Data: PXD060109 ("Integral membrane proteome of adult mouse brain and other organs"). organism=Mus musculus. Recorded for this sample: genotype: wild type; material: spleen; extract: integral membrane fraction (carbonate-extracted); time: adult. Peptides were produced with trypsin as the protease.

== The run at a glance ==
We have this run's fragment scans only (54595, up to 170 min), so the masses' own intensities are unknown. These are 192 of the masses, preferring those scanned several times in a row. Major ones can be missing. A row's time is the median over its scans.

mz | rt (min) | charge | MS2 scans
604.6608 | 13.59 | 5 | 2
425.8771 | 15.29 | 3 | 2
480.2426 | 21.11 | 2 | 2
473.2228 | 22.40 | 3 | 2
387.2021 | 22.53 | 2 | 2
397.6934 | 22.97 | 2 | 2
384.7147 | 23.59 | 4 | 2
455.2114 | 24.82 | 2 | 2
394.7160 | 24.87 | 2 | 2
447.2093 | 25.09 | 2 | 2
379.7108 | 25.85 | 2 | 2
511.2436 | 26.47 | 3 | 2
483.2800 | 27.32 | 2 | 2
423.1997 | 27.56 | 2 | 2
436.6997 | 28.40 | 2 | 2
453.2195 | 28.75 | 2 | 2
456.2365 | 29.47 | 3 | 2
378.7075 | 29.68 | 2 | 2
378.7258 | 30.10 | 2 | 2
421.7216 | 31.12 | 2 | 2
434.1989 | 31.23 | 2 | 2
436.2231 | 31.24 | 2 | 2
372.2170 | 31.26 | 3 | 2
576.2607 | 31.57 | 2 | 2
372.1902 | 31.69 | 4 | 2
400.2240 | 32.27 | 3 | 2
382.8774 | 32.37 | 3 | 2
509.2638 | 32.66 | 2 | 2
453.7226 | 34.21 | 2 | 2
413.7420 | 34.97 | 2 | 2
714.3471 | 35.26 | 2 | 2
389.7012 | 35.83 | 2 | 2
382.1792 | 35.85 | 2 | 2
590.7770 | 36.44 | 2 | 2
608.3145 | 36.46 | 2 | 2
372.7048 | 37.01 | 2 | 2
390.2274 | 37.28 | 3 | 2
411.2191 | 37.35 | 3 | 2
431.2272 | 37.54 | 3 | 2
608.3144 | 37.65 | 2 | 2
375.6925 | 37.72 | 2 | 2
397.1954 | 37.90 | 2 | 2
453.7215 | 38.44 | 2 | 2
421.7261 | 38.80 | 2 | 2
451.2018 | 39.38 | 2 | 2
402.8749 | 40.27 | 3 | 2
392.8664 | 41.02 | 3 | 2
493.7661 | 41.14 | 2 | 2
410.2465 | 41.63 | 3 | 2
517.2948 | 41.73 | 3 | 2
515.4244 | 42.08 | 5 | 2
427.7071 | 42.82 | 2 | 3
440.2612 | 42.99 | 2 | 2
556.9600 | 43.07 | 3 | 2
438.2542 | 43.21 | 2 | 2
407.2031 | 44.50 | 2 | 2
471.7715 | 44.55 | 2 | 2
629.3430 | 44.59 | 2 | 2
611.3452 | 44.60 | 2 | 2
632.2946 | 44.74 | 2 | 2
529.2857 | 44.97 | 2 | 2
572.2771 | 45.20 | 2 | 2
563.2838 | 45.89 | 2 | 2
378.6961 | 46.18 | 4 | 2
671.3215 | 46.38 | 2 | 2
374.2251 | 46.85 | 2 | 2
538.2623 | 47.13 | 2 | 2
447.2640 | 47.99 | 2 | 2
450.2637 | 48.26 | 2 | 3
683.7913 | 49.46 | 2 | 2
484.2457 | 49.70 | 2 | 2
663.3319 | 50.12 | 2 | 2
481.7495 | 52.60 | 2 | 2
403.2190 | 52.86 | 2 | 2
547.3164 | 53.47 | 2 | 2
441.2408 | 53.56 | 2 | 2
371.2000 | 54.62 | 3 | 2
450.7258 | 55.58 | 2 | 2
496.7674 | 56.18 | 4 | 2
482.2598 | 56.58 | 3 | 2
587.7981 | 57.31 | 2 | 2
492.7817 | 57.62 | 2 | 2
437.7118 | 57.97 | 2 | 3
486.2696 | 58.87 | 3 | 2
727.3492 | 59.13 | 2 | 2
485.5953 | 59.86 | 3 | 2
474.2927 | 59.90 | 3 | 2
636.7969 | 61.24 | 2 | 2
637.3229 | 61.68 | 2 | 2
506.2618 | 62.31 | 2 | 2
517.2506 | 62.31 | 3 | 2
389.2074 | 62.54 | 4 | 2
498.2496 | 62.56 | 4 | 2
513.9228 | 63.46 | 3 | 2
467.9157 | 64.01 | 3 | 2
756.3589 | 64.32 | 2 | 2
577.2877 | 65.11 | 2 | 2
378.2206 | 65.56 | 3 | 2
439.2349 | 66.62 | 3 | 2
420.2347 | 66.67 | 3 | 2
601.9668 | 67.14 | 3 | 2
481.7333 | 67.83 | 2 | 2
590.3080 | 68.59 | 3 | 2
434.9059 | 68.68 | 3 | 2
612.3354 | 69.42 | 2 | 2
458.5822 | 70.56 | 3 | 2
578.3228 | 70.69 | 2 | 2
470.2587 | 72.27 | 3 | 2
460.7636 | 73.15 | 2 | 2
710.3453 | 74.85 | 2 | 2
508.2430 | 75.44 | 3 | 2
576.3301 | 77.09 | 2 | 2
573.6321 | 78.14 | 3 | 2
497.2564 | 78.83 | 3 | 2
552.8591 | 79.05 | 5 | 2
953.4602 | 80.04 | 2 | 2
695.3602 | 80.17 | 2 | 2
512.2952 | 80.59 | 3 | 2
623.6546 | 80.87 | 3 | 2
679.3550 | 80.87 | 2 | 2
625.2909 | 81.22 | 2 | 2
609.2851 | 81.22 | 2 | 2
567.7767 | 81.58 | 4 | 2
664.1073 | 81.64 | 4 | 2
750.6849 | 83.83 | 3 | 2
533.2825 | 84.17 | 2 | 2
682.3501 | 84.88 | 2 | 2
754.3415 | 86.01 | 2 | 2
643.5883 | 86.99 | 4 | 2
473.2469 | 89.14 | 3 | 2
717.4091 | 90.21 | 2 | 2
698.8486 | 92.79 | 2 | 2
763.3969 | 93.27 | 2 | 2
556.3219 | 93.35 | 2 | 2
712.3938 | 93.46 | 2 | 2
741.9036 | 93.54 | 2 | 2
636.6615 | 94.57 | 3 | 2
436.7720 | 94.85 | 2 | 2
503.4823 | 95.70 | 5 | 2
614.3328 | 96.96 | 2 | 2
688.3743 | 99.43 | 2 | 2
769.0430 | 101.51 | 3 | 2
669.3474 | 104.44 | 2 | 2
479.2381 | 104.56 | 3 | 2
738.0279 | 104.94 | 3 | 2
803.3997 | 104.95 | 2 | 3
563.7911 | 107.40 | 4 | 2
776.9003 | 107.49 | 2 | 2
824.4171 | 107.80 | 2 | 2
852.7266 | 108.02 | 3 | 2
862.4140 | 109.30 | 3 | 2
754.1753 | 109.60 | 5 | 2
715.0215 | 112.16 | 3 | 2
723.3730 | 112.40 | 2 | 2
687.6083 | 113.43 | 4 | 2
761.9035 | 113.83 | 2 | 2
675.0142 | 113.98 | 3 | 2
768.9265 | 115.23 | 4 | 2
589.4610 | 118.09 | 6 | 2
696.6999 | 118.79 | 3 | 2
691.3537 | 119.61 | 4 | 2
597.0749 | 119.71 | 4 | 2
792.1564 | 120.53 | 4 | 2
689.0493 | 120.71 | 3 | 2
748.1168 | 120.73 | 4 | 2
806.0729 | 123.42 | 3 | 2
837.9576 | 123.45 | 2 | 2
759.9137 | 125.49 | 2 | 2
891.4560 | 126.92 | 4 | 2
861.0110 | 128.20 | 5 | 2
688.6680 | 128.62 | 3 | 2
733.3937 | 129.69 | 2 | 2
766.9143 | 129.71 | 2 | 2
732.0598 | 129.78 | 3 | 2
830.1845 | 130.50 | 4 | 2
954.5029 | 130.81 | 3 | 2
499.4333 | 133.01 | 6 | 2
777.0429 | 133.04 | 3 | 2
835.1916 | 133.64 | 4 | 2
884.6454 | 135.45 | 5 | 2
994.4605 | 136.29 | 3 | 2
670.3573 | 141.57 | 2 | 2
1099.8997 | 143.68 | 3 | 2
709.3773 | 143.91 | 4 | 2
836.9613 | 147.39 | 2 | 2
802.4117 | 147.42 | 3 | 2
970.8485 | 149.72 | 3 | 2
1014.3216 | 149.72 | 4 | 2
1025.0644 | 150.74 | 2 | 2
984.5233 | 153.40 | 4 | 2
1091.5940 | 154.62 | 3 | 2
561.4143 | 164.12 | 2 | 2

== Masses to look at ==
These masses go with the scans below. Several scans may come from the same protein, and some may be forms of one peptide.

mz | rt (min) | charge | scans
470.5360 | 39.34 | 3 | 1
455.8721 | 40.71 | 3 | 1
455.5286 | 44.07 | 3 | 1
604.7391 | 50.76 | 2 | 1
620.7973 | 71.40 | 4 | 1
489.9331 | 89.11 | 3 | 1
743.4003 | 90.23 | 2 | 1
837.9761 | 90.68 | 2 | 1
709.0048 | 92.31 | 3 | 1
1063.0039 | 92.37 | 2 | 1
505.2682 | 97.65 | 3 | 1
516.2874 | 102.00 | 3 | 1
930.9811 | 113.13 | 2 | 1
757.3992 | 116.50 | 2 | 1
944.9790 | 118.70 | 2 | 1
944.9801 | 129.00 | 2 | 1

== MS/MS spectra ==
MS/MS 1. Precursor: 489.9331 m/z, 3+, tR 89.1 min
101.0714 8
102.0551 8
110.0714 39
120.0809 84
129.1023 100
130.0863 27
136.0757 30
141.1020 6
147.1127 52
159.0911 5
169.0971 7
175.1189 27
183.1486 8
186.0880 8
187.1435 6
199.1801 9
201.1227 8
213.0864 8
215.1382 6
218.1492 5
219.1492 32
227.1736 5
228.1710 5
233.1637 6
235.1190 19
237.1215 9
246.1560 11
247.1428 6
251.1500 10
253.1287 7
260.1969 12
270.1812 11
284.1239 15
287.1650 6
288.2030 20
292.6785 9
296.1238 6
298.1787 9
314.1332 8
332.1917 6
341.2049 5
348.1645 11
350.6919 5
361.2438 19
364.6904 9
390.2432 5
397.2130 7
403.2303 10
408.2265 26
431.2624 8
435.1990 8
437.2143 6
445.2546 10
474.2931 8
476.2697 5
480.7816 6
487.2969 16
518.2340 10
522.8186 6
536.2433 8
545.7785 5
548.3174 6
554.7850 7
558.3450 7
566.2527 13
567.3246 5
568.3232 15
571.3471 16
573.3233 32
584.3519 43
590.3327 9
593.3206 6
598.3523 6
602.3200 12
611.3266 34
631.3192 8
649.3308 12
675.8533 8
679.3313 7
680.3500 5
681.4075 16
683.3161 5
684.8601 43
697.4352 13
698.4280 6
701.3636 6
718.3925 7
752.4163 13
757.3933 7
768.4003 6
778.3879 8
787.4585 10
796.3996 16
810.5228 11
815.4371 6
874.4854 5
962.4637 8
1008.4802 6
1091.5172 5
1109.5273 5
Matched peaks: 129.1023 = y1-H2O, 120.0809 = imm. F, 147.1127 = y1, 684.8601 = y12++, 110.0714 = imm. H, 611.3266 = y11++, 573.3233 = y5, 219.1492 = a2, 130.0863 = y1-NH3, 361.2438 = y3, 260.1969 = y2, 602.3200 = y11-H2O++, 348.1645 = internal-LD(-h2o)H, 787.4585 = y7, 314.1332 = internal-PDT, 675.8533 = y12-H2O++, 435.1990 = internal-LD(-h2o)HS, 554.7850 = y10++, 247.1428 = b2, 287.1650 = y5++, 296.1238 = internal-PDT-H2O, 874.4854 = y8, 545.7785 = y10-H2O++, 476.2697 = y4
Peptide: VFLD(-h2o)HSTLPDTLK
Est. probability: 85%
Not ruled out: nothing close

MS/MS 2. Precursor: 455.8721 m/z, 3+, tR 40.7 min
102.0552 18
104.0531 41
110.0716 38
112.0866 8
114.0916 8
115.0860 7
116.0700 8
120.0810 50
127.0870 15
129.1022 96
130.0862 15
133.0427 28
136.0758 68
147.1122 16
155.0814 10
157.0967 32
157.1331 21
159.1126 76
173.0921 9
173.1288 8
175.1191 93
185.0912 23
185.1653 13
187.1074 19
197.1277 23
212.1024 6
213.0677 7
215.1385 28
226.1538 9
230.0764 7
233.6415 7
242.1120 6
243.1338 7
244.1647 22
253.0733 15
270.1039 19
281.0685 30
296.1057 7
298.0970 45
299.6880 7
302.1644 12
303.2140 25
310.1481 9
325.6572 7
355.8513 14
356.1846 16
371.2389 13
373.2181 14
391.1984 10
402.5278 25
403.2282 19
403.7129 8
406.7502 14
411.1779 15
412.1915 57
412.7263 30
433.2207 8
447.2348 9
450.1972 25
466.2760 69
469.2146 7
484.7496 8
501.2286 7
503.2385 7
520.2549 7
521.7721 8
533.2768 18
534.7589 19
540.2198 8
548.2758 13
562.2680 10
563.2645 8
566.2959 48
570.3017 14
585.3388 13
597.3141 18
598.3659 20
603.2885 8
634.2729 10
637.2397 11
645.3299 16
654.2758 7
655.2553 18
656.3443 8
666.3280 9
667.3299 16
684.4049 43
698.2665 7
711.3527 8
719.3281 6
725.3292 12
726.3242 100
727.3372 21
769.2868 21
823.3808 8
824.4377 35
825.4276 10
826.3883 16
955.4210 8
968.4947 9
Matched peaks: 175.1191 = y1, 466.2760 = y3, 136.0758 = imm. Y, 298.0970 = b2, 104.0531 = imm. M, 110.0716 = imm. H, 133.0427 = a1, 450.1972 = prec-NH3+++, 303.2140 = y2, 402.5278 = y9+++, 769.2868 = b6, 270.1039 = a2, 534.7589 = y8++, 655.2553 = b5, 102.0552 = imm. E, 597.3141 = y4, 356.1846 = y5++, 826.3883 = y6, 411.1779 = b3, 637.2397 = b5-H2O, 540.2198 = b4, 711.3527 = y5, 603.2885 = y9++, 112.0866 = imm. R-NH3, 955.4210 = y7, 233.6415 = y3++, 469.2146 = y7-H2O++
Peptide: C(cam)HLEDNMYKR
Est. probability: 99%
Not ruled out: nothing close

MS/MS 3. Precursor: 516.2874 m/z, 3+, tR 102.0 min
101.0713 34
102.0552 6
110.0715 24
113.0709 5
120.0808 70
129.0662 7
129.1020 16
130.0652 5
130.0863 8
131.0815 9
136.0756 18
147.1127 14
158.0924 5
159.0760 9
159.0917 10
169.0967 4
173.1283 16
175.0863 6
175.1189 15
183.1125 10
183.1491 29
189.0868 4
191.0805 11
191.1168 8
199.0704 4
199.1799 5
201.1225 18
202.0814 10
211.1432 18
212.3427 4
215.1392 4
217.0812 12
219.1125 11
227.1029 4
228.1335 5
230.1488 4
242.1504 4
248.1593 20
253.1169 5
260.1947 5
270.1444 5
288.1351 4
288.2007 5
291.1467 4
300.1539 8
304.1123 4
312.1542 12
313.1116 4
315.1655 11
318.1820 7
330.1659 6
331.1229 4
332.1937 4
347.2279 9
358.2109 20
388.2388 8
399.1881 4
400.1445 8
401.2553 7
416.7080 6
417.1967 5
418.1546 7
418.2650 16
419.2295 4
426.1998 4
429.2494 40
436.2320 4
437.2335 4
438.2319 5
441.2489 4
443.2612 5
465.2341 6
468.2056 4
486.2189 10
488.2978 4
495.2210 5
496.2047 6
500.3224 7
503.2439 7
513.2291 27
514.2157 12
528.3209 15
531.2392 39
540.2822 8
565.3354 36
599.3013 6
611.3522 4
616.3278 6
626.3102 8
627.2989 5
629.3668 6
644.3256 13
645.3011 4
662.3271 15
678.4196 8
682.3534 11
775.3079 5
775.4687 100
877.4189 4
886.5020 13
Matched peaks: 775.4687 = y7, 120.0808 = imm. F, 429.2494 = internal-PIFA, 531.2392 = b5, 565.3354 = y5, 101.0713 = imm. Q, 183.1491 = internal-PI-CO, 513.2291 = b5-H2O, 358.2109 = internal-PIF, 248.1593 = y2, 201.1225 = b2, 211.1432 = internal-PI, 129.1020 = y1-H2O, 173.1283 = a2, 418.2650 = y4, 528.3209 = internal-PIFAV, 147.1127 = y1, 644.3256 = b6, 886.5020 = y8-NH3, 217.0812 = internal-SE, 312.1542 = b3-H2O, 514.2157 = b5-NH3, 219.1125 = internal-FA, 315.1655 = internal-SNI, 183.1125 = b2-H2O, 202.0814 = internal-SN, 347.2279 = y3, 130.0863 = y1-NH3, 191.1168 = internal-FA-CO, 678.4196 = y6, 626.3102 = b6-H2O, 388.2388 = y7++, 503.2439 = a5, 418.1546 = internal-SESN, 318.1820 = internal-FAV, 330.1659 = b3, 102.0552 = imm. E, 616.3278 = a6, 629.3668 = internal-PIFAVT, 417.1967 = b4, 228.1335 = internal-NI, 627.2989 = b6-NH3, 443.2612 = y8-H2O++, 242.1504 = internal-IQ, 230.1488 = y2-H2O, 199.0704 = internal-SE-H2O, 419.2295 = internal-FAVT, 399.1881 = b4-H2O, 304.1123 = internal-SES, 313.1116 = internal-ESN-H2O, 189.0868 = internal-SE-CO, 332.1937 = internal-IFA, 331.1229 = internal-ESN
Peptide: LSESNIQPIFAVTK
Est. probability: 99%
Not ruled out: nothing close

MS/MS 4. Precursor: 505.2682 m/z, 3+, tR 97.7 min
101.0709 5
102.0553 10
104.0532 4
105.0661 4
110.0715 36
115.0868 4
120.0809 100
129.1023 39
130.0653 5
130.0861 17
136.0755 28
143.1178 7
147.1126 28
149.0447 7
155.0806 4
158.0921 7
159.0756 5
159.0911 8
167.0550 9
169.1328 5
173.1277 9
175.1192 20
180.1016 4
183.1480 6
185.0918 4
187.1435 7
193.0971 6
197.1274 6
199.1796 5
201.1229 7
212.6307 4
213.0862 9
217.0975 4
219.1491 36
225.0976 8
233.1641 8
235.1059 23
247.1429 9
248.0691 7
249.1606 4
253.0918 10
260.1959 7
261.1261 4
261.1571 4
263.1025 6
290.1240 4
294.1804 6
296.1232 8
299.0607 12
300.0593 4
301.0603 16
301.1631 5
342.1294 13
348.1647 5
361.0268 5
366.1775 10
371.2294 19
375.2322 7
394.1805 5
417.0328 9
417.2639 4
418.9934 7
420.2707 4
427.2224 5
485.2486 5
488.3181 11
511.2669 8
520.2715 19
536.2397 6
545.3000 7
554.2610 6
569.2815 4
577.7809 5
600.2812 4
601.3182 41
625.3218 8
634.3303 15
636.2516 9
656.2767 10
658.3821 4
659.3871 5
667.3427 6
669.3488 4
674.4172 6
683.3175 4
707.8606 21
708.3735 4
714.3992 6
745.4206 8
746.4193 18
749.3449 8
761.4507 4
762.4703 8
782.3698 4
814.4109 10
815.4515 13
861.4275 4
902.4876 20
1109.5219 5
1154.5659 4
Relative to scan 1, the neutral mass is about 46.01 Da heavier. Shared peaks include that scan's b2, y1 and y2. Shifted by that mass, divided by the ion's charge: that scan's y10++ to 577.7809, y11++ to 634.3303, y12++ to 707.8606.
Matched peaks: 120.0809 = imm. F, 601.3182 = y5, 129.1023 = y1-H2O, 219.1491 = a2, 110.0715 = imm. H, 147.1126 = y1, 707.8606 = y12++, 902.4876 = y8, 520.2715 = y9++, 371.2294 = y3-H2O, 130.0861 = y1-NH3, 634.3303 = y11++, 342.1294 = internal-PDT(fo), 815.4515 = y7, 253.0918 = internal-DH, 366.1775 = internal-LDH, 247.1429 = b2, 213.0862 = internal-PD, 225.0976 = internal-HS, 511.2669 = y9-H2O++, 233.1641 = internal-FL-CO, 625.3218 = y11-H2O++, 260.1959 = y2, 714.3992 = y6, 577.7809 = y10++, 301.1631 = y5++, 782.3698 = b7-H2O, 185.0918 = internal-PD-CO, 1154.5659 = y10, 569.2815 = y10-NH3++, 261.1571 = internal-FL
Peptide: VFLDHSTLPDT(fo)LK
Est. probability: 90%
Not ruled out: nothing close

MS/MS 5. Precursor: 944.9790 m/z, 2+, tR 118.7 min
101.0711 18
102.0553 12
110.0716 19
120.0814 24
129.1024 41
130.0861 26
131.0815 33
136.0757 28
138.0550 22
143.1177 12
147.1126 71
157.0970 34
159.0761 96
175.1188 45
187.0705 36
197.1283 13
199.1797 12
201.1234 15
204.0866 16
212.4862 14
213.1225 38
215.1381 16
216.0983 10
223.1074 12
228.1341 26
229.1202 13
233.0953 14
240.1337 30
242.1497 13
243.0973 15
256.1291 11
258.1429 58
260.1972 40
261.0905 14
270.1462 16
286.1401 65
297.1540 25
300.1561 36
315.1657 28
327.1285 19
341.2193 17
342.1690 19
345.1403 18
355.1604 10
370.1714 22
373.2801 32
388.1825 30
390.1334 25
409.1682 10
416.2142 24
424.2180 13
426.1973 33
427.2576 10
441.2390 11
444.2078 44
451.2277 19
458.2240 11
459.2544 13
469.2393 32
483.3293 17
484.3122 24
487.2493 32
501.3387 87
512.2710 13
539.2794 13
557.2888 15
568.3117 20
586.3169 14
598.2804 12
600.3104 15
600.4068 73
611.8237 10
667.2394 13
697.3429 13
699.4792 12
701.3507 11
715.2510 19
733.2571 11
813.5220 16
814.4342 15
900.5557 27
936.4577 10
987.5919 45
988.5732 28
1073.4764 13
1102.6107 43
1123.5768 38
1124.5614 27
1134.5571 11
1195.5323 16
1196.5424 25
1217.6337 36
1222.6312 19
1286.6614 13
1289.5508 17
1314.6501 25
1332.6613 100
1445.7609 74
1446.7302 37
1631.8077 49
Matched peaks: 1332.6613 = y12, 159.0761 = b2, 501.3387 = y4, 1445.7609 = y13, 600.4068 = y5, 147.1126 = y1, 286.1401 = internal-VGE, 258.1429 = b3, 1631.8077 = y15, 987.5919 = y9, 444.2078 = b5, 1102.6107 = y10, 129.1024 = y1-H2O, 260.1972 = y2, 187.0705 = internal-GE, 1217.6337 = y11, 300.1561 = internal-GEL, 157.0970 = internal-VG, 426.1973 = b5-H2O, 131.0815 = a2, 373.2801 = y3, 388.1825 = internal-SSNV, 240.1337 = b3-H2O, 315.1657 = b4, 900.5557 = y8, 130.0861 = y1-NH3, 228.1341 = internal-VQ, 297.1540 = b4-H2O, 1314.6501 = y12-H2O, 416.2142 = a5, 484.3122 = y4-NH3, 101.0711 = imm. Q, 341.2193 = internal-VQL, 1289.5508 = b13, 483.3293 = y4-H2O, 813.5220 = y7, 600.3104 = y11-H2O++, 201.1234 = internal-LS(fo)-CO, 557.2888 = b6, 539.2794 = b6-H2O, 229.1202 = internal-LS(fo), 242.1497 = internal-QL, 699.4792 = y6, 102.0553 = imm. E, 936.4577 = prec-NH3++
Peptide: SAVGELS(fo)DDSSNVVQLIK
Est. probability: 90%
Not ruled out: nothing close

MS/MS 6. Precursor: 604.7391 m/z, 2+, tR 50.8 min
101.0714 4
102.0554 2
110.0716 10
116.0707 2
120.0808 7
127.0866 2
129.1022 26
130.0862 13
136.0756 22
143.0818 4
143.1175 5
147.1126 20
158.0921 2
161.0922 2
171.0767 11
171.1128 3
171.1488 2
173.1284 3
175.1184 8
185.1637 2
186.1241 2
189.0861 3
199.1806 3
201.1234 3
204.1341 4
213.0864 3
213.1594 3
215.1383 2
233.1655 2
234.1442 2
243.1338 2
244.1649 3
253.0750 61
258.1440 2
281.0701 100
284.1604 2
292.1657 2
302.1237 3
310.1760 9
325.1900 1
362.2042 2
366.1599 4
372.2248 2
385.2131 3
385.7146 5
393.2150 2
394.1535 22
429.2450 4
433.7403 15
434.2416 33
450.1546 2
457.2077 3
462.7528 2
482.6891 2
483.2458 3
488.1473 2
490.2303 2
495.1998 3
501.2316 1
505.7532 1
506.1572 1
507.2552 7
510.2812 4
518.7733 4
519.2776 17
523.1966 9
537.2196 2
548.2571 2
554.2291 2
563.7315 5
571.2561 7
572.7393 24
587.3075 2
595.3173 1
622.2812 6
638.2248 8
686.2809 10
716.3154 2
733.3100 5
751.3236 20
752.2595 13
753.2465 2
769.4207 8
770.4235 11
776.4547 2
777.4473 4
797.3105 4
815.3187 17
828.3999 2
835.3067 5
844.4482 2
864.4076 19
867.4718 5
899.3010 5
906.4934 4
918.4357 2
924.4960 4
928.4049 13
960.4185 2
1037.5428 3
Matched peaks: 281.0701 = b2, 253.0750 = a2, 129.1022 = y1-H2O, 572.7393 = prec-CH4SO++, 394.1535 = b3, 136.0756 = imm. Y, 751.3236 = y6-CH4SO, 147.1126 = y1, 864.4076 = y7-CH4SO, 815.3187 = y6, 928.4049 = y7, 130.0862 = y1-NH3, 752.2595 = b6, 110.0716 = imm. H, 686.2809 = y5, 310.1760 = y2, 523.1966 = b4, 638.2248 = b5, 571.2561 = y4, 507.2552 = y4-CH4SO, 622.2812 = y5-CH4SO, 835.3067 = b7-CH4SO, 899.3010 = b7, 366.1599 = a3, 797.3105 = y6-H2O, 495.1998 = a4, 457.2077 = y3, 554.2291 = y4-NH3, 243.1338 = internal-LE, 215.1383 = internal-LE-CO, 292.1657 = y2-H2O, 450.1546 = b7++, 393.2150 = y3-CH4SO, 102.0554 = imm. E, 506.1572 = internal-EDNM(ox)
Peptide: C(pyrocam)HLEDNM(ox)YK
Est. probability: 75%
Not ruled out: nothing close

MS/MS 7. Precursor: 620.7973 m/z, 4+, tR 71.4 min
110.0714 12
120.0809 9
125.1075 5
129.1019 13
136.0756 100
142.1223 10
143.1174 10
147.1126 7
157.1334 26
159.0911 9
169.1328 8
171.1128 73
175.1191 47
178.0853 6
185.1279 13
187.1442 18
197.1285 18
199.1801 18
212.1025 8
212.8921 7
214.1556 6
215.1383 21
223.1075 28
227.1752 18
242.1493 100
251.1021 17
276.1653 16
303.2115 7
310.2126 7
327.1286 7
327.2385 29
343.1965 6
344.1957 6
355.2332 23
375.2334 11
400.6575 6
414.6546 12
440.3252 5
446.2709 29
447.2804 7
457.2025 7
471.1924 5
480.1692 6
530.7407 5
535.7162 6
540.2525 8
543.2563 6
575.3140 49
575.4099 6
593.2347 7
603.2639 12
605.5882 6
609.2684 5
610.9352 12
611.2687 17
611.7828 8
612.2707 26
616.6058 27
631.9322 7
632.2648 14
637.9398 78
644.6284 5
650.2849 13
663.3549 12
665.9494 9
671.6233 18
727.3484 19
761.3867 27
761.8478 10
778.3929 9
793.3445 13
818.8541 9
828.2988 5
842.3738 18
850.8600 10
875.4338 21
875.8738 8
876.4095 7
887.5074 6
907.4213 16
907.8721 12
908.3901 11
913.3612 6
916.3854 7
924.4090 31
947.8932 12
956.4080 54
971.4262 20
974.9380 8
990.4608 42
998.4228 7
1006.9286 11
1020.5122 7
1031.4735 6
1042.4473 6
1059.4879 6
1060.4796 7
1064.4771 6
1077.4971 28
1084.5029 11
Matched peaks: 136.0756 = imm. Y, 242.1493 = b3, 637.9398 = y15+++, 171.1128 = b2, 956.4080 = y15++, 175.1191 = y1, 924.4090 = y15-CH4SO++, 327.2385 = a4, 157.1334 = internal-AI-CO, 355.2332 = b4, 215.1383 = internal-LT, 971.4262 = y7, 727.3484 = y5, 187.1442 = internal-LT-CO, 199.1801 = internal-IL-CO, 842.3738 = y6, 671.6233 = y16+++, 197.1285 = internal-LT-H2O, 227.1752 = internal-IL, 907.4213 = y7-CH4SO, 185.1279 = internal-AI, 793.3445 = y12++, 907.8721 = y14++, 110.0714 = imm. H, 947.8932 = y15-NH3++, 663.3549 = y5-CH4SO, 1084.5029 = y8, 1006.9286 = y16++, 143.1174 = a2, 850.8600 = y13++, 818.8541 = y13-CH4SO++, 875.8738 = y14-CH4SO++, 212.1025 = internal-PN, 540.2525 = internal-PNDGR, 1020.5122 = y8-CH4SO, 303.2115 = y2, 327.1286 = internal-PND, 998.4228 = y16-NH3++, 605.5882 = y14+++, 214.1556 = a3
Peptide: LGAILTPNDGRC(triox)HLEDNM(ox)YKR
Est. probability: 85%
Not ruled out: nothing close

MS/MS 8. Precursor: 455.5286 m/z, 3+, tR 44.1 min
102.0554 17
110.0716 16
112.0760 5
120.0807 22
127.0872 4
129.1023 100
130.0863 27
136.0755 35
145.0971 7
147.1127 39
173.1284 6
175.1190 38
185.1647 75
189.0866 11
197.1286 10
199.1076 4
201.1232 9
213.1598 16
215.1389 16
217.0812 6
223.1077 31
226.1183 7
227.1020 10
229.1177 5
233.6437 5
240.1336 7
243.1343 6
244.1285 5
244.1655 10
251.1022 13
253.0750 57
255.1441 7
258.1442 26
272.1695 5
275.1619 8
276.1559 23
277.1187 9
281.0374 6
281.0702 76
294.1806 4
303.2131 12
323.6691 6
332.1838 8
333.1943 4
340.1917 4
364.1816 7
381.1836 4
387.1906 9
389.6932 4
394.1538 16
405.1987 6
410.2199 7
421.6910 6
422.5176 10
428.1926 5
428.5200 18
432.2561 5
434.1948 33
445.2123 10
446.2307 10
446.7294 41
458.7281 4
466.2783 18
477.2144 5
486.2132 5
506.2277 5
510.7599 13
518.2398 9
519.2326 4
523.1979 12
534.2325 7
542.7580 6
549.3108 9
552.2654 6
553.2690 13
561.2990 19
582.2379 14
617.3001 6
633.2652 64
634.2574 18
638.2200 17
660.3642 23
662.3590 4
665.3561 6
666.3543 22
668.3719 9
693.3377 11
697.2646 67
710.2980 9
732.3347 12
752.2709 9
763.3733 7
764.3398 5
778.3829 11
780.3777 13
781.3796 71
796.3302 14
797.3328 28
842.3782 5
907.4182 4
Against scan 2, this peptide measures about 1.03 Da lighter. Recurring here: that scan's y1, y2, y3 and y3++.
Matched peaks: 281.0702 = b2, 253.0750 = a2, 175.1190 = y1, 136.0755 = imm. Y, 434.1948 = prec-CH4SO+++, 466.2783 = y3, 102.0554 = imm. E, 638.2200 = b5, 110.0716 = imm. H, 394.1538 = b3, 510.7599 = y8-CH4SO++, 523.1979 = b4, 303.2131 = y2, 778.3829 = y6-CH4SO, 752.2709 = b6, 549.3108 = y4-CH4SO, 332.1838 = y5-CH4SO++, 364.1816 = y5++, 542.7580 = y8++, 421.6910 = y6++, 477.2144 = y7-H2O++, 842.3782 = y6, 486.2132 = y7++, 233.6437 = y3++, 389.6932 = y6-CH4SO++
Peptide: C(pyrocam)HLEDNM(ox)YKR
Est. probability: 75%
Not ruled out: nothing close

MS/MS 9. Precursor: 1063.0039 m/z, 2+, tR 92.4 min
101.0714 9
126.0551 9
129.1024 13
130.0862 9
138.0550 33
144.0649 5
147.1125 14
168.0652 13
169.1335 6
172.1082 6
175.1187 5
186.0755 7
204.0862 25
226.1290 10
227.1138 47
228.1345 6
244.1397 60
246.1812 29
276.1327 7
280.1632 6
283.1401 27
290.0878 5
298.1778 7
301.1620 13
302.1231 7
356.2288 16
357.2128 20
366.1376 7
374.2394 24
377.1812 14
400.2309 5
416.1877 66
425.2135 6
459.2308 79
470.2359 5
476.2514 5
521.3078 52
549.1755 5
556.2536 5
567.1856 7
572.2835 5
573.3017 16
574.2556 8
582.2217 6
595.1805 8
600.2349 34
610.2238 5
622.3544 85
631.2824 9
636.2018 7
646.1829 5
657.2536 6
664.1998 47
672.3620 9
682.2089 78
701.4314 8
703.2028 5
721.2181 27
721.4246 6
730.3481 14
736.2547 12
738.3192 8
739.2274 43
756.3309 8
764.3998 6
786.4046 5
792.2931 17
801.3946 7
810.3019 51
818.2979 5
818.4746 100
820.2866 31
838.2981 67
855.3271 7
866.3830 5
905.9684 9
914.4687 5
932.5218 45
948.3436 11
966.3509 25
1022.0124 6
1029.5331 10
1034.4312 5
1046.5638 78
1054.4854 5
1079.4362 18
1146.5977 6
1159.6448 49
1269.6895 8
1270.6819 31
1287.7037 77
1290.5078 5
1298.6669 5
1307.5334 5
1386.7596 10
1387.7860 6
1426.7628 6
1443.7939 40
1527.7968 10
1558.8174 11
Matched peaks: 818.4746 = y7, 622.3544 = y5, 682.2089 = b6, 1046.5638 = y9, 1287.7037 = y11, 838.2981 = b8, 416.1877 = b4, 244.1397 = b2, 521.3078 = y4, 810.3019 = a8, 1159.6448 = y10, 227.1138 = b2-NH3, 664.1998 = b6-H2O, 932.5218 = y8, 739.2274 = b7, 1443.7939 = y13, 1270.6819 = y11-NH3, 820.2866 = b8-H2O, 246.1812 = y2, 721.2181 = b7-H2O, 966.3509 = b9, 374.2394 = y3, 357.2128 = y3-NH3, 1079.4362 = b10, 573.3017 = internal-PVTFQ, 356.2288 = y3-H2O, 147.1125 = y1, 377.1812 = internal-TFQ, 129.1024 = y1-H2O, 301.1620 = b3, 1558.8174 = y14, 948.3436 = b9-H2O, 226.1290 = b2-H2O, 1029.5331 = y9-NH3, 1386.7596 = y12, 101.0714 = imm. Q, 130.0862 = y1-NH3, 1269.6895 = y11-H2O, 567.1856 = b5, 276.1327 = internal-FQ, 298.1778 = internal-PVT, 425.2135 = internal-NNPV, 280.1632 = internal-PVT-H2O, 1426.7628 = y13-NH3, 228.1345 = internal-VQ, 721.4246 = y6, 1054.4854 = prec-NH3++, 470.2359 = internal-QINN, 476.2514 = internal-VTFQ, 1290.5078 = b12-NH3, 549.1755 = b5-H2O, 1307.5334 = b12
Peptide: SRGDC(triox)DGVQINNPVTFQVK
Est. probability: 90%
Not ruled out: nothing close

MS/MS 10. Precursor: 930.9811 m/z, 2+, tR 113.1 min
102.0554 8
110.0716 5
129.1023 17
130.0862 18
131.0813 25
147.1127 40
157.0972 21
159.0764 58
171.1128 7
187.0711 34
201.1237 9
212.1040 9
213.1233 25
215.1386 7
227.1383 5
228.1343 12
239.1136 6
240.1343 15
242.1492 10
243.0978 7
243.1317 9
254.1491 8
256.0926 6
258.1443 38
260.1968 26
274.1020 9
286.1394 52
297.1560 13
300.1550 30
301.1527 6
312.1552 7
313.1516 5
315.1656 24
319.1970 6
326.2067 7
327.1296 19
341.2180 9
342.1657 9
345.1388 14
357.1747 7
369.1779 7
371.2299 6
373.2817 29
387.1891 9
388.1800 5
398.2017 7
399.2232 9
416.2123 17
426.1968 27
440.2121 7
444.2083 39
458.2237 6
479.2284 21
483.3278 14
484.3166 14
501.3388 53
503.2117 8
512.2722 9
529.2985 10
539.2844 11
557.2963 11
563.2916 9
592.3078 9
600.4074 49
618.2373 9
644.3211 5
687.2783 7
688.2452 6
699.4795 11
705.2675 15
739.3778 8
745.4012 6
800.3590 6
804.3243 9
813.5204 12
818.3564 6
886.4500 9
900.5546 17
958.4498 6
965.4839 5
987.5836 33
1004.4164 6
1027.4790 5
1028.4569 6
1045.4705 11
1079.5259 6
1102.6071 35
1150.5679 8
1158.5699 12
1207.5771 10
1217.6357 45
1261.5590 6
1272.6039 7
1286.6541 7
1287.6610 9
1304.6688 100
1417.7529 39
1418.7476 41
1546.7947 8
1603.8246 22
Compared with scan 5, this peptide measures about 28.00 Da lighter. Recurring here: that scan's y4, y5, y6, y7, y8, y9, y10 and y11. Shifted by that mass: scan 5's b13 to 1261.5590, y12 to 1304.6688, y13 to 1417.7529, y15 to 1603.8246.
Matched peaks: 1304.6688 = y12, 159.0764 = b2, 501.3388 = y4, 286.1394 = internal-VGE, 600.4074 = y5, 1217.6357 = y11, 1418.7476 = y13 isotope, 147.1127 = y1, 444.2083 = b5, 1417.7529 = y13, 258.1443 = b3, 1102.6071 = y10, 187.0711 = internal-GE, 987.5836 = y9, 300.1550 = internal-GEL, 373.2817 = y3, 426.1968 = b5-H2O, 260.1968 = y2, 131.0813 = a2, 315.1656 = b4, 1603.8246 = y15, 157.0972 = internal-VG, 130.0862 = y1-NH3, 129.1023 = y1-H2O, 416.2123 = a5, 900.5546 = y8, 240.1343 = b3-H2O, 484.3166 = y4-NH3, 483.3278 = y4-H2O, 297.1560 = b4-H2O, 813.5204 = y7, 228.1343 = internal-VQ, 699.4795 = y6, 557.2963 = b6, 539.2844 = b6-H2O, 529.2985 = a6, 242.1492 = internal-QL, 387.1891 = internal-GELS, 1287.6610 = y12-H2O isotope, 201.1237 = internal-LS, 243.1317 = internal-EL, 341.2180 = internal-VQL, 399.2232 = internal-VGEL, 1546.7947 = y14, 102.0554 = imm. E, 357.1747 = internal-AVGE, 1286.6541 = y12-H2O, 171.1128 = internal-AV, 215.1386 = internal-EL-CO, 1261.5590 = b13, 301.1527 = internal-SNV, 388.1800 = internal-SSNV, 644.3211 = b7
Peptide: SAVGELSDDSSNVVQLIK
Est. probability: 99%
Not ruled out: nothing close
Likely also present: HTGPGILSMANAGPNTNGSQFFIC(cam)TAK, charge 3, m/z 931.11; its peaks: 239.1136 = b2, 319.1970 = y3, 479.2284 = y4, 563.2916 = b6, 592.3078 = y5, 739.3778 = y6, 886.4500 = y7, 965.4839 = b10, 1079.5259 = b11, 1150.5679 = b12, 1272.6039 = y11

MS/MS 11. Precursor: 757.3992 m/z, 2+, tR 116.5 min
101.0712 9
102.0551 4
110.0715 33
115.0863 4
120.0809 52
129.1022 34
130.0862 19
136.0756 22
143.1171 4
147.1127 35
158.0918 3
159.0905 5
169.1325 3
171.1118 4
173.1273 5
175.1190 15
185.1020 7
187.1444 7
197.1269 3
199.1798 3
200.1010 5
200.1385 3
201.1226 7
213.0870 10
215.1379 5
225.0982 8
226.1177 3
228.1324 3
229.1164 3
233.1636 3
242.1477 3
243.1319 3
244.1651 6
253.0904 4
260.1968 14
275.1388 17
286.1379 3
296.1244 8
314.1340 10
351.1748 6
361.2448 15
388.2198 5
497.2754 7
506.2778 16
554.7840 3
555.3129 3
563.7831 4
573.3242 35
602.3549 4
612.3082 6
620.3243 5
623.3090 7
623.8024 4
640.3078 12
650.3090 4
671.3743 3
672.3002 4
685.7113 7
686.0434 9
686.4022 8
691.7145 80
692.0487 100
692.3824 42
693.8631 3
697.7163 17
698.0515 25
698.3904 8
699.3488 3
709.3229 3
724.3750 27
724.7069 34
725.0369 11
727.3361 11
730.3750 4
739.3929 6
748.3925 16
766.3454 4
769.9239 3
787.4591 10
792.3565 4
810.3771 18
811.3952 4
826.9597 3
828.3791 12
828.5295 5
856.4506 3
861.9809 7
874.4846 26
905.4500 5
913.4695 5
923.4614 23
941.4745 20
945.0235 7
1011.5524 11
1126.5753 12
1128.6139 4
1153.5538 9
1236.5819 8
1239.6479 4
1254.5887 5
Compared with scan 1, this peptide measures about 46.01 Da heavier. Recurring here: that scan's y1, y2, y3, y5, y7 and y8.
Matched peaks: 120.0809 = imm. F, 573.3242 = y5, 147.1127 = y1, 129.1022 = y1-H2O, 110.0715 = imm. H, 874.4846 = y8, 923.4614 = b8-H2O, 941.4745 = b8, 130.0862 = y1-NH3, 810.3771 = b7-H2O, 275.1388 = b2, 506.2778 = y9++, 748.3925 = prec-H2O++, 361.2448 = y3, 260.1968 = y2, 1126.5753 = y10, 828.3791 = b7, 640.3078 = b5, 727.3361 = b6, 1011.5524 = y9, 314.1340 = internal-PDT, 213.0870 = internal-PD, 787.4591 = y7, 1153.5538 = b10, 686.4022 = y6, 296.1244 = internal-PDT-H2O, 1236.5819 = b11-H2O, 225.0982 = internal-HS, 497.2754 = y9-H2O++, 187.1444 = internal-TL-CO, 201.1226 = internal-LD-CO, 215.1379 = internal-TL, 1254.5887 = b11, 388.2198 = b3, 620.3243 = y11++, 563.7831 = y10++, 253.0904 = internal-DH, 1239.6479 = y11, 554.7840 = y10-H2O++, 229.1164 = internal-LD, 693.8631 = y12++, 709.3229 = b6-H2O, 197.1269 = internal-TL-H2O, 699.3488 = a6, 555.3129 = y5-H2O
Peptide: (fo)-VFLDHSTLPDTLK
Est. probability: 85%
Not ruled out: nothing close

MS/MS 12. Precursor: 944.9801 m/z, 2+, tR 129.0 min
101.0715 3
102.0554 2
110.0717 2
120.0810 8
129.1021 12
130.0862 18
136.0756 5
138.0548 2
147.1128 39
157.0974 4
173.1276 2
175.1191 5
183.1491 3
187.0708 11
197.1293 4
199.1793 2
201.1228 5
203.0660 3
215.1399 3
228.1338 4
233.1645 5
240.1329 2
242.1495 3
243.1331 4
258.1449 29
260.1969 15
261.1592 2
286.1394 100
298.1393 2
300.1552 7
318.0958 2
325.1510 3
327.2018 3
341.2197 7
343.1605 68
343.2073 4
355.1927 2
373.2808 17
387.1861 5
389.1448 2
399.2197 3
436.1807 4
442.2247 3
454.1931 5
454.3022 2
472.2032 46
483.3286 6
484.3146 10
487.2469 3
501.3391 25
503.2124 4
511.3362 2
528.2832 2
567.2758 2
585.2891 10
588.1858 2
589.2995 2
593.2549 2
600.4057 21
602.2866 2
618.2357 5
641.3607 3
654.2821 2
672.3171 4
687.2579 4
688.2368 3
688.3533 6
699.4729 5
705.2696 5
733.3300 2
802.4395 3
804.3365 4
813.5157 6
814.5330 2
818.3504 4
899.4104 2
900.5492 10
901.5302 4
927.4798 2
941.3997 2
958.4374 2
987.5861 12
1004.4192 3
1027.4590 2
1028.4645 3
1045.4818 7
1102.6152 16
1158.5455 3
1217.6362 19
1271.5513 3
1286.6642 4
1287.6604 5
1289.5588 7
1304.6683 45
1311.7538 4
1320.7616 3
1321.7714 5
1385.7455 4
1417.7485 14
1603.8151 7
Same precursor as scan 5, but 10 min later. A modification may sit on another residue here, which would move the fragments between the two sites. The peaks in common include that scan's y4, y5, y6, y7, y8, y9, y10 and y11.
Matched peaks: 286.1394 = b3, 343.1605 = b4, 472.2032 = b5, 1304.6683 = y12, 147.1128 = y1, 258.1449 = a3, 501.3391 = y4, 600.4057 = y5, 1217.6362 = y11, 130.0862 = y1-NH3, 373.2808 = y3, 1102.6152 = y10, 260.1969 = y2, 1417.7485 = y13, 129.1021 = y1-H2O, 987.5861 = y9, 187.0708 = b2, 484.3146 = y4-NH3, 585.2891 = b6, 900.5492 = y8, 341.2197 = internal-VQL, 300.1552 = internal-GEL, 1603.8151 = y15, 1289.5588 = b13, 483.3286 = y4-H2O, 813.5157 = y7, 1287.6604 = y12-H2O isotope, 201.1228 = internal-LS, 454.1931 = b5-H2O, 699.4729 = y6, 387.1861 = internal-GELS, 1286.6642 = y12-H2O, 243.1331 = internal-EL, 157.0974 = internal-VG, 228.1338 = internal-VQ, 672.3171 = b7, 215.1399 = internal-EL-CO, 101.0715 = imm. Q, 242.1495 = internal-QL, 327.2018 = internal-VVQ, 203.0660 = internal-SD, 325.1510 = b4-H2O, 454.3022 = internal-VQLI, 567.2758 = b6-H2O, 173.1276 = internal-LS-CO, 102.0554 = imm. E
Peptide: (fo)-SAVGELSDDSSNVVQLIK
Est. probability: 80%
Not ruled out: S(fo)AVGELSDDSSNVVQLIK 5%
Positional isomers that this scan does not fully resolve.

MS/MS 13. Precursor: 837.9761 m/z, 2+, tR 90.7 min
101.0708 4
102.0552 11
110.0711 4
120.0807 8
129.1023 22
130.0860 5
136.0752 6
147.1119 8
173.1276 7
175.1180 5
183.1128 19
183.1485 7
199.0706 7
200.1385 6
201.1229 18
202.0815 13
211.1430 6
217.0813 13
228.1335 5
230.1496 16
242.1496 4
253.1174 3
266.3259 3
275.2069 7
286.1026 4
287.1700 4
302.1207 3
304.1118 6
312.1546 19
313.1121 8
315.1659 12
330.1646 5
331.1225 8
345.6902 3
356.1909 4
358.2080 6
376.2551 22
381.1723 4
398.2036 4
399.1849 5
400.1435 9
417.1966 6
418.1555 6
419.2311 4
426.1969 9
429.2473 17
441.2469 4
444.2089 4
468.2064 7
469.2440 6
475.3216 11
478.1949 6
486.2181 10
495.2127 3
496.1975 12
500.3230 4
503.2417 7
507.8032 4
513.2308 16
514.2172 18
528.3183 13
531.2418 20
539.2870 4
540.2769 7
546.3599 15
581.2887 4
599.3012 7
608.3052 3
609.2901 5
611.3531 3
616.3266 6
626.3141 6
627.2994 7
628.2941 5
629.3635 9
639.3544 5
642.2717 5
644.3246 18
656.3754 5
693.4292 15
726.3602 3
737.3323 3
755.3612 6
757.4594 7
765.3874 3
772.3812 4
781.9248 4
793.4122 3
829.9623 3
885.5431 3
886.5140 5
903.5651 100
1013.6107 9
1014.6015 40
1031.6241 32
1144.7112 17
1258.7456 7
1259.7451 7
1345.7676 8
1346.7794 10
Against scan 3, the neutral mass is about 128.10 Da heavier. Recurring here: that scan's b2, b3, b4, b5, b6 and y1. Shifted by that mass: scan 3's y2 to 376.2551 (y3 here), y3 to 475.3216 (y4 here), y4 to 546.3599 (y5 here), y5 to 693.4292 (y6 here), y7 to 903.5651 (y8 here).
Matched peaks: 903.5651 = y8, 1014.6015 = y9-NH3, 1031.6241 = y9, 129.1023 = y1-H2O, 376.2551 = y3, 531.2418 = b5, 183.1128 = b2-H2O, 312.1546 = b3-H2O, 644.3246 = b6, 514.2172 = b5-NH3, 201.1229 = b2, 1144.7112 = y10, 429.2473 = internal-PIFA, 230.1496 = internal-TK, 513.2308 = b5-H2O, 546.3599 = y5, 693.4292 = y6, 217.0813 = internal-SE, 202.0815 = internal-SN, 528.3183 = internal-PIFAV, 315.1659 = internal-SNI, 475.3216 = y4, 102.0552 = imm. E, 1346.7794 = y12 isotope, 1013.6107 = y9-H2O, 629.3635 = internal-PIFAVT, 120.0807 = imm. F, 331.1225 = internal-ESN, 313.1121 = internal-ESN-H2O, 147.1119 = y1, 1345.7676 = y12, 275.2069 = y2, 503.2417 = a5, 1259.7451 = y11 isotope, 627.2994 = b6-NH3, 1258.7456 = y11, 173.1276 = a2, 183.1485 = internal-PI-CO, 199.0706 = internal-SE-H2O, 417.1966 = b4, 200.1385 = internal-NI-CO, 626.3141 = b6-H2O, 211.1430 = internal-PI, 616.3266 = a6, 418.1555 = internal-SESN, 755.3612 = b7-NH3, 304.1118 = internal-SES, 330.1646 = b3, 228.1335 = internal-NI, 399.1849 = b4-H2O, 130.0860 = y1-NH3, 356.1909 = internal-NIQ, 101.0708 = imm. Q, 242.1496 = internal-IQ, 286.1026 = internal-SES-H2O, 419.2311 = internal-FAVT, 507.8032 = y9-NH3++, 772.3812 = b7, 444.2089 = internal-ESNI, 885.5431 = y8-H2O
Peptide: LSESNIQPIFAVTKK
Est. probability: 99%
Not ruled out: nothing close

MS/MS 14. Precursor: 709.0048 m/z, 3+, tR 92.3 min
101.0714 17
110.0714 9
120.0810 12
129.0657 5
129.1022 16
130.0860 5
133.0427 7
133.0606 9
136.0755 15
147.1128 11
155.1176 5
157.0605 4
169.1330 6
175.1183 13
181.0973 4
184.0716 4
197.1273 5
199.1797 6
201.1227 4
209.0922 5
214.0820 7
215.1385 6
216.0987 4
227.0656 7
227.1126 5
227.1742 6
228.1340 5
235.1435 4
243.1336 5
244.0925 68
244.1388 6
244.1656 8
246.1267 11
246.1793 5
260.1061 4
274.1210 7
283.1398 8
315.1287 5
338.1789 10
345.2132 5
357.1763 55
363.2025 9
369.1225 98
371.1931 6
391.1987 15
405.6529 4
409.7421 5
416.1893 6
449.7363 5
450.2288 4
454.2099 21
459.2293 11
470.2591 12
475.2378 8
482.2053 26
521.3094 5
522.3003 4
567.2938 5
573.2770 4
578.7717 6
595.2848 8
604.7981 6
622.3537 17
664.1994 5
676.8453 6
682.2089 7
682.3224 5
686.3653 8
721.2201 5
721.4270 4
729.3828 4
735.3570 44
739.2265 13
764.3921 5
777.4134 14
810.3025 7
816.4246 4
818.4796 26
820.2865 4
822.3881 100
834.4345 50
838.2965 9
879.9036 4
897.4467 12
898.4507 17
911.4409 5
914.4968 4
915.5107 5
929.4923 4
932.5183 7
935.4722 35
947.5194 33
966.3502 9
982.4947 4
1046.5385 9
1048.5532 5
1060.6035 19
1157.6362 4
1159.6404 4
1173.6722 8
Same neutral mass as scan 9, at another charge and at about the same time. Recurring here: scan 9's y1, y2, y4, y5, y6, y7, y8 and y10.
Matched peaks: 818.4796 = y7, 101.0714 = imm. Q, 622.3537 = y5, 129.1022 = y1-H2O, 739.2265 = b7, 120.0810 = imm. F, 147.1128 = y1, 838.2965 = b8, 966.3502 = b9, 682.2089 = b6, 932.5183 = y8, 810.3025 = a8, 244.1388 = b2, 416.1893 = b4, 664.1994 = b6-H2O, 130.0860 = y1-NH3, 409.7421 = y7++, 521.3094 = y4, 721.2201 = b7-H2O, 227.1126 = b2-NH3, 915.5107 = y8-NH3, 246.1793 = y2, 820.2865 = b8-H2O, 914.4968 = y8-H2O, 721.4270 = y6, 1159.6404 = y10
Peptide: SRGDC(triox)DGVQINNPVTFQVK
Est. probability: 85%
Not ruled out: nothing close

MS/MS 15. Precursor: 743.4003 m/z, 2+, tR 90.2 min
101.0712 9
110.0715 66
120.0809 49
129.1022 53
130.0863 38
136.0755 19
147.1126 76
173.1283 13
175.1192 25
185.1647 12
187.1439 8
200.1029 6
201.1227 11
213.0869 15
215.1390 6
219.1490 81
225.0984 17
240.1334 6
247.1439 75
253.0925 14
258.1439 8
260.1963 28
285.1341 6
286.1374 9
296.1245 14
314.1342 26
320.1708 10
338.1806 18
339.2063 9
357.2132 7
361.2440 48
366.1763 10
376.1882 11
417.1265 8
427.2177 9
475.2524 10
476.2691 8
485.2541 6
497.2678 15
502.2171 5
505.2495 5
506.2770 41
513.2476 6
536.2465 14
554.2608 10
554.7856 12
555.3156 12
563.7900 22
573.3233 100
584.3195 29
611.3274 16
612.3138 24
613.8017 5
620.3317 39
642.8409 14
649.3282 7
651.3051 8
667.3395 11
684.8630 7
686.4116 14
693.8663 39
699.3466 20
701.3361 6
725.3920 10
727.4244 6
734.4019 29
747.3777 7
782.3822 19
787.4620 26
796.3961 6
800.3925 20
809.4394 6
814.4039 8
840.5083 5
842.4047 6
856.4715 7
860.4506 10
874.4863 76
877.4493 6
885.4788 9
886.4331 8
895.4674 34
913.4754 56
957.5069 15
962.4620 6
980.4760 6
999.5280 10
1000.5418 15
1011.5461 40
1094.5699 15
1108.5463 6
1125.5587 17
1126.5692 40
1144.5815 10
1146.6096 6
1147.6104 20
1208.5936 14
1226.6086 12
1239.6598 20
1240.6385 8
Against scan 1, the neutral mass is about 18.01 Da heavier. Shared peaks include scan 1's b2, y1, y2, y3, y4, y5, y7 and y8. Shifted by that mass, divided by the ion's charge: that scan's y10++ to 563.7900, y11++ to 620.3317, y12++ to 693.8663.
Matched peaks: 573.3233 = y5, 219.1490 = a2, 874.4863 = y8, 147.1126 = y1, 247.1439 = b2, 110.0715 = imm. H, 913.4754 = b8, 129.1022 = y1-H2O, 120.0809 = imm. F, 361.2440 = y3, 506.2770 = y9++, 1011.5461 = y9, 1126.5692 = y10, 620.3317 = y11++, 693.8663 = y12++, 130.0863 = y1-NH3, 895.4674 = b8-H2O, 584.3195 = a5, 734.4019 = prec-H2O++, 260.1963 = y2, 314.1342 = internal-PDT, 787.4620 = y7, 612.3138 = b5, 563.7900 = y10++, 800.3925 = b7, 1239.6598 = y11, 699.3466 = b6, 782.3822 = b7-H2O, 225.0984 = internal-HS, 1125.5587 = b10, 611.3274 = y11-H2O++, 213.0869 = internal-PD, 497.2678 = y9-H2O++, 296.1245 = internal-PDT-H2O, 1208.5936 = b11-H2O, 686.4116 = y6, 253.0925 = internal-DH, 1226.6086 = b11, 554.7856 = y10-H2O++, 555.3156 = y5-H2O, 376.1882 = internal-FLD, 366.1763 = internal-LDH, 475.2524 = b4, 427.2177 = internal-TLPD, 885.4788 = a8, 187.1439 = internal-TL-CO, 476.2691 = y4, 856.4715 = y8-H2O, 684.8630 = y12-H2O++, 215.1390 = internal-TL, 513.2476 = internal-FLDH, 613.8017 = b11++
Peptide: VFLDHSTLPDTLK
Est. probability: 99%
Not ruled out: nothing close

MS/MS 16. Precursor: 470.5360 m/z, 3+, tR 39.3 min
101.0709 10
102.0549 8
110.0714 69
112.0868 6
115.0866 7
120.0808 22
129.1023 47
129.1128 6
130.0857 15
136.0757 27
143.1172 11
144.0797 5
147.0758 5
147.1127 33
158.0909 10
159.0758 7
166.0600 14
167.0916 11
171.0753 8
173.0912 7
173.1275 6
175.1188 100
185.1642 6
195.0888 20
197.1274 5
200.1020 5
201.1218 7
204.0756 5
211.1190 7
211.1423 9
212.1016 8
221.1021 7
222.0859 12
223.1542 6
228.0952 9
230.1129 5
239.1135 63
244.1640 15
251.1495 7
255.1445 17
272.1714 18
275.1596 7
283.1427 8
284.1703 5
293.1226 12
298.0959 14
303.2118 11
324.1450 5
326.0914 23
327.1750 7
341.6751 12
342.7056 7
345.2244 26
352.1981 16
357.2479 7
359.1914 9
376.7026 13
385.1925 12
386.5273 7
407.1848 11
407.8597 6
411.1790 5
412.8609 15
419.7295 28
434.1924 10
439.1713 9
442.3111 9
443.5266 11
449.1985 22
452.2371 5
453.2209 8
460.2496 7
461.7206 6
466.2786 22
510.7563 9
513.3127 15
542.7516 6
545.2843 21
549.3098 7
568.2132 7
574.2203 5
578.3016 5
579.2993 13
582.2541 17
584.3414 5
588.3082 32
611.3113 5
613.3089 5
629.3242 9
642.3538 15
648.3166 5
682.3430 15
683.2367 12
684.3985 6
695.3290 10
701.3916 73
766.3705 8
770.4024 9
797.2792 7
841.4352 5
Compared with scan 2, the neutral mass is about 43.99 Da heavier. Shared peaks include scan 2's y1, y2 and y3.
Matched peaks: 175.1188 = y1, 110.0714 = imm. H, 136.0757 = imm. Y, 326.0914 = b2, 449.1985 = prec-CH4SO+++, 466.2786 = y3, 298.0959 = a2, 683.2367 = b5, 303.2118 = y2, 158.0909 = y1-NH3, 439.1713 = b3, 510.7563 = y8-CH4SO++, 102.0549 = imm. E, 797.2792 = b6, 568.2132 = b4, 549.3098 = y4-CH4SO, 407.8597 = y9+++, 112.0868 = imm. R-NH3, 542.7516 = y8++, 129.1128 = imm. R, 613.3089 = y4, 411.1790 = a3
Peptide: (fo)-C(cam)HLEDNM(ox)YKR
Est. probability: 85%
Not ruled out: nothing close

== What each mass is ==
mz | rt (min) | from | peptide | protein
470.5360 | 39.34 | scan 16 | (fo)-C(cam)HLEDNM(ox)YKR | Itgb2
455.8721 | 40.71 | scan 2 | C(cam)HLEDNMYKR | Itgb2
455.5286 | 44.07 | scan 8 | C(pyrocam)HLEDNM(ox)YKR (uncertain) | Itgb2, if the peptide is right
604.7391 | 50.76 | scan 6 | C(pyrocam)HLEDNM(ox)YK (uncertain) | Itgb2, if the peptide is right
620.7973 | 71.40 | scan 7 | LGAILTPNDGRC(triox)HLEDNM(ox)YKR | Itgb2
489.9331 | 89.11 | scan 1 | VFLD(-h2o)HSTLPDTLK | Itgb2
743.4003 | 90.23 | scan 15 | VFLDHSTLPDTLK | Itgb2
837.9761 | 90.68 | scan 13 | LSESNIQPIFAVTKK | Itgb2
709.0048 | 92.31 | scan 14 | SRGDC(triox)DGVQINNPVTFQVK | Itgb2
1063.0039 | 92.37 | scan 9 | SRGDC(triox)DGVQINNPVTFQVK | Itgb2
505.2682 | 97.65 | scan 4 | VFLDHSTLPDT(fo)LK | Itgb2
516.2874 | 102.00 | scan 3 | LSESNIQPIFAVTK | Itgb2
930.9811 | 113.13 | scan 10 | SAVGELSDDSSNVVQLIK | Itgb2
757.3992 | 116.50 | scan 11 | (fo)-VFLDHSTLPDTLK | Itgb2
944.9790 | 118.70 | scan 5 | SAVGELS(fo)DDSSNVVQLIK | Itgb2
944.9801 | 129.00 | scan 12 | (fo)-SAVGELSDDSSNVVQLIK (site uncertain) | Itgb2

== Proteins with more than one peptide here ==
- Scans 1, 2, 3, 4, 5, 7, 9, 10, 11, 12, 13, 14, 15 and 16: 7 peptides of Integrin beta-2 (Itgb2, P11835). These scans cover residues 276-296, 312-326, 341-358, 368-380 and 397-415 of its 771 residues. Scans 6 and 8 may belong here too.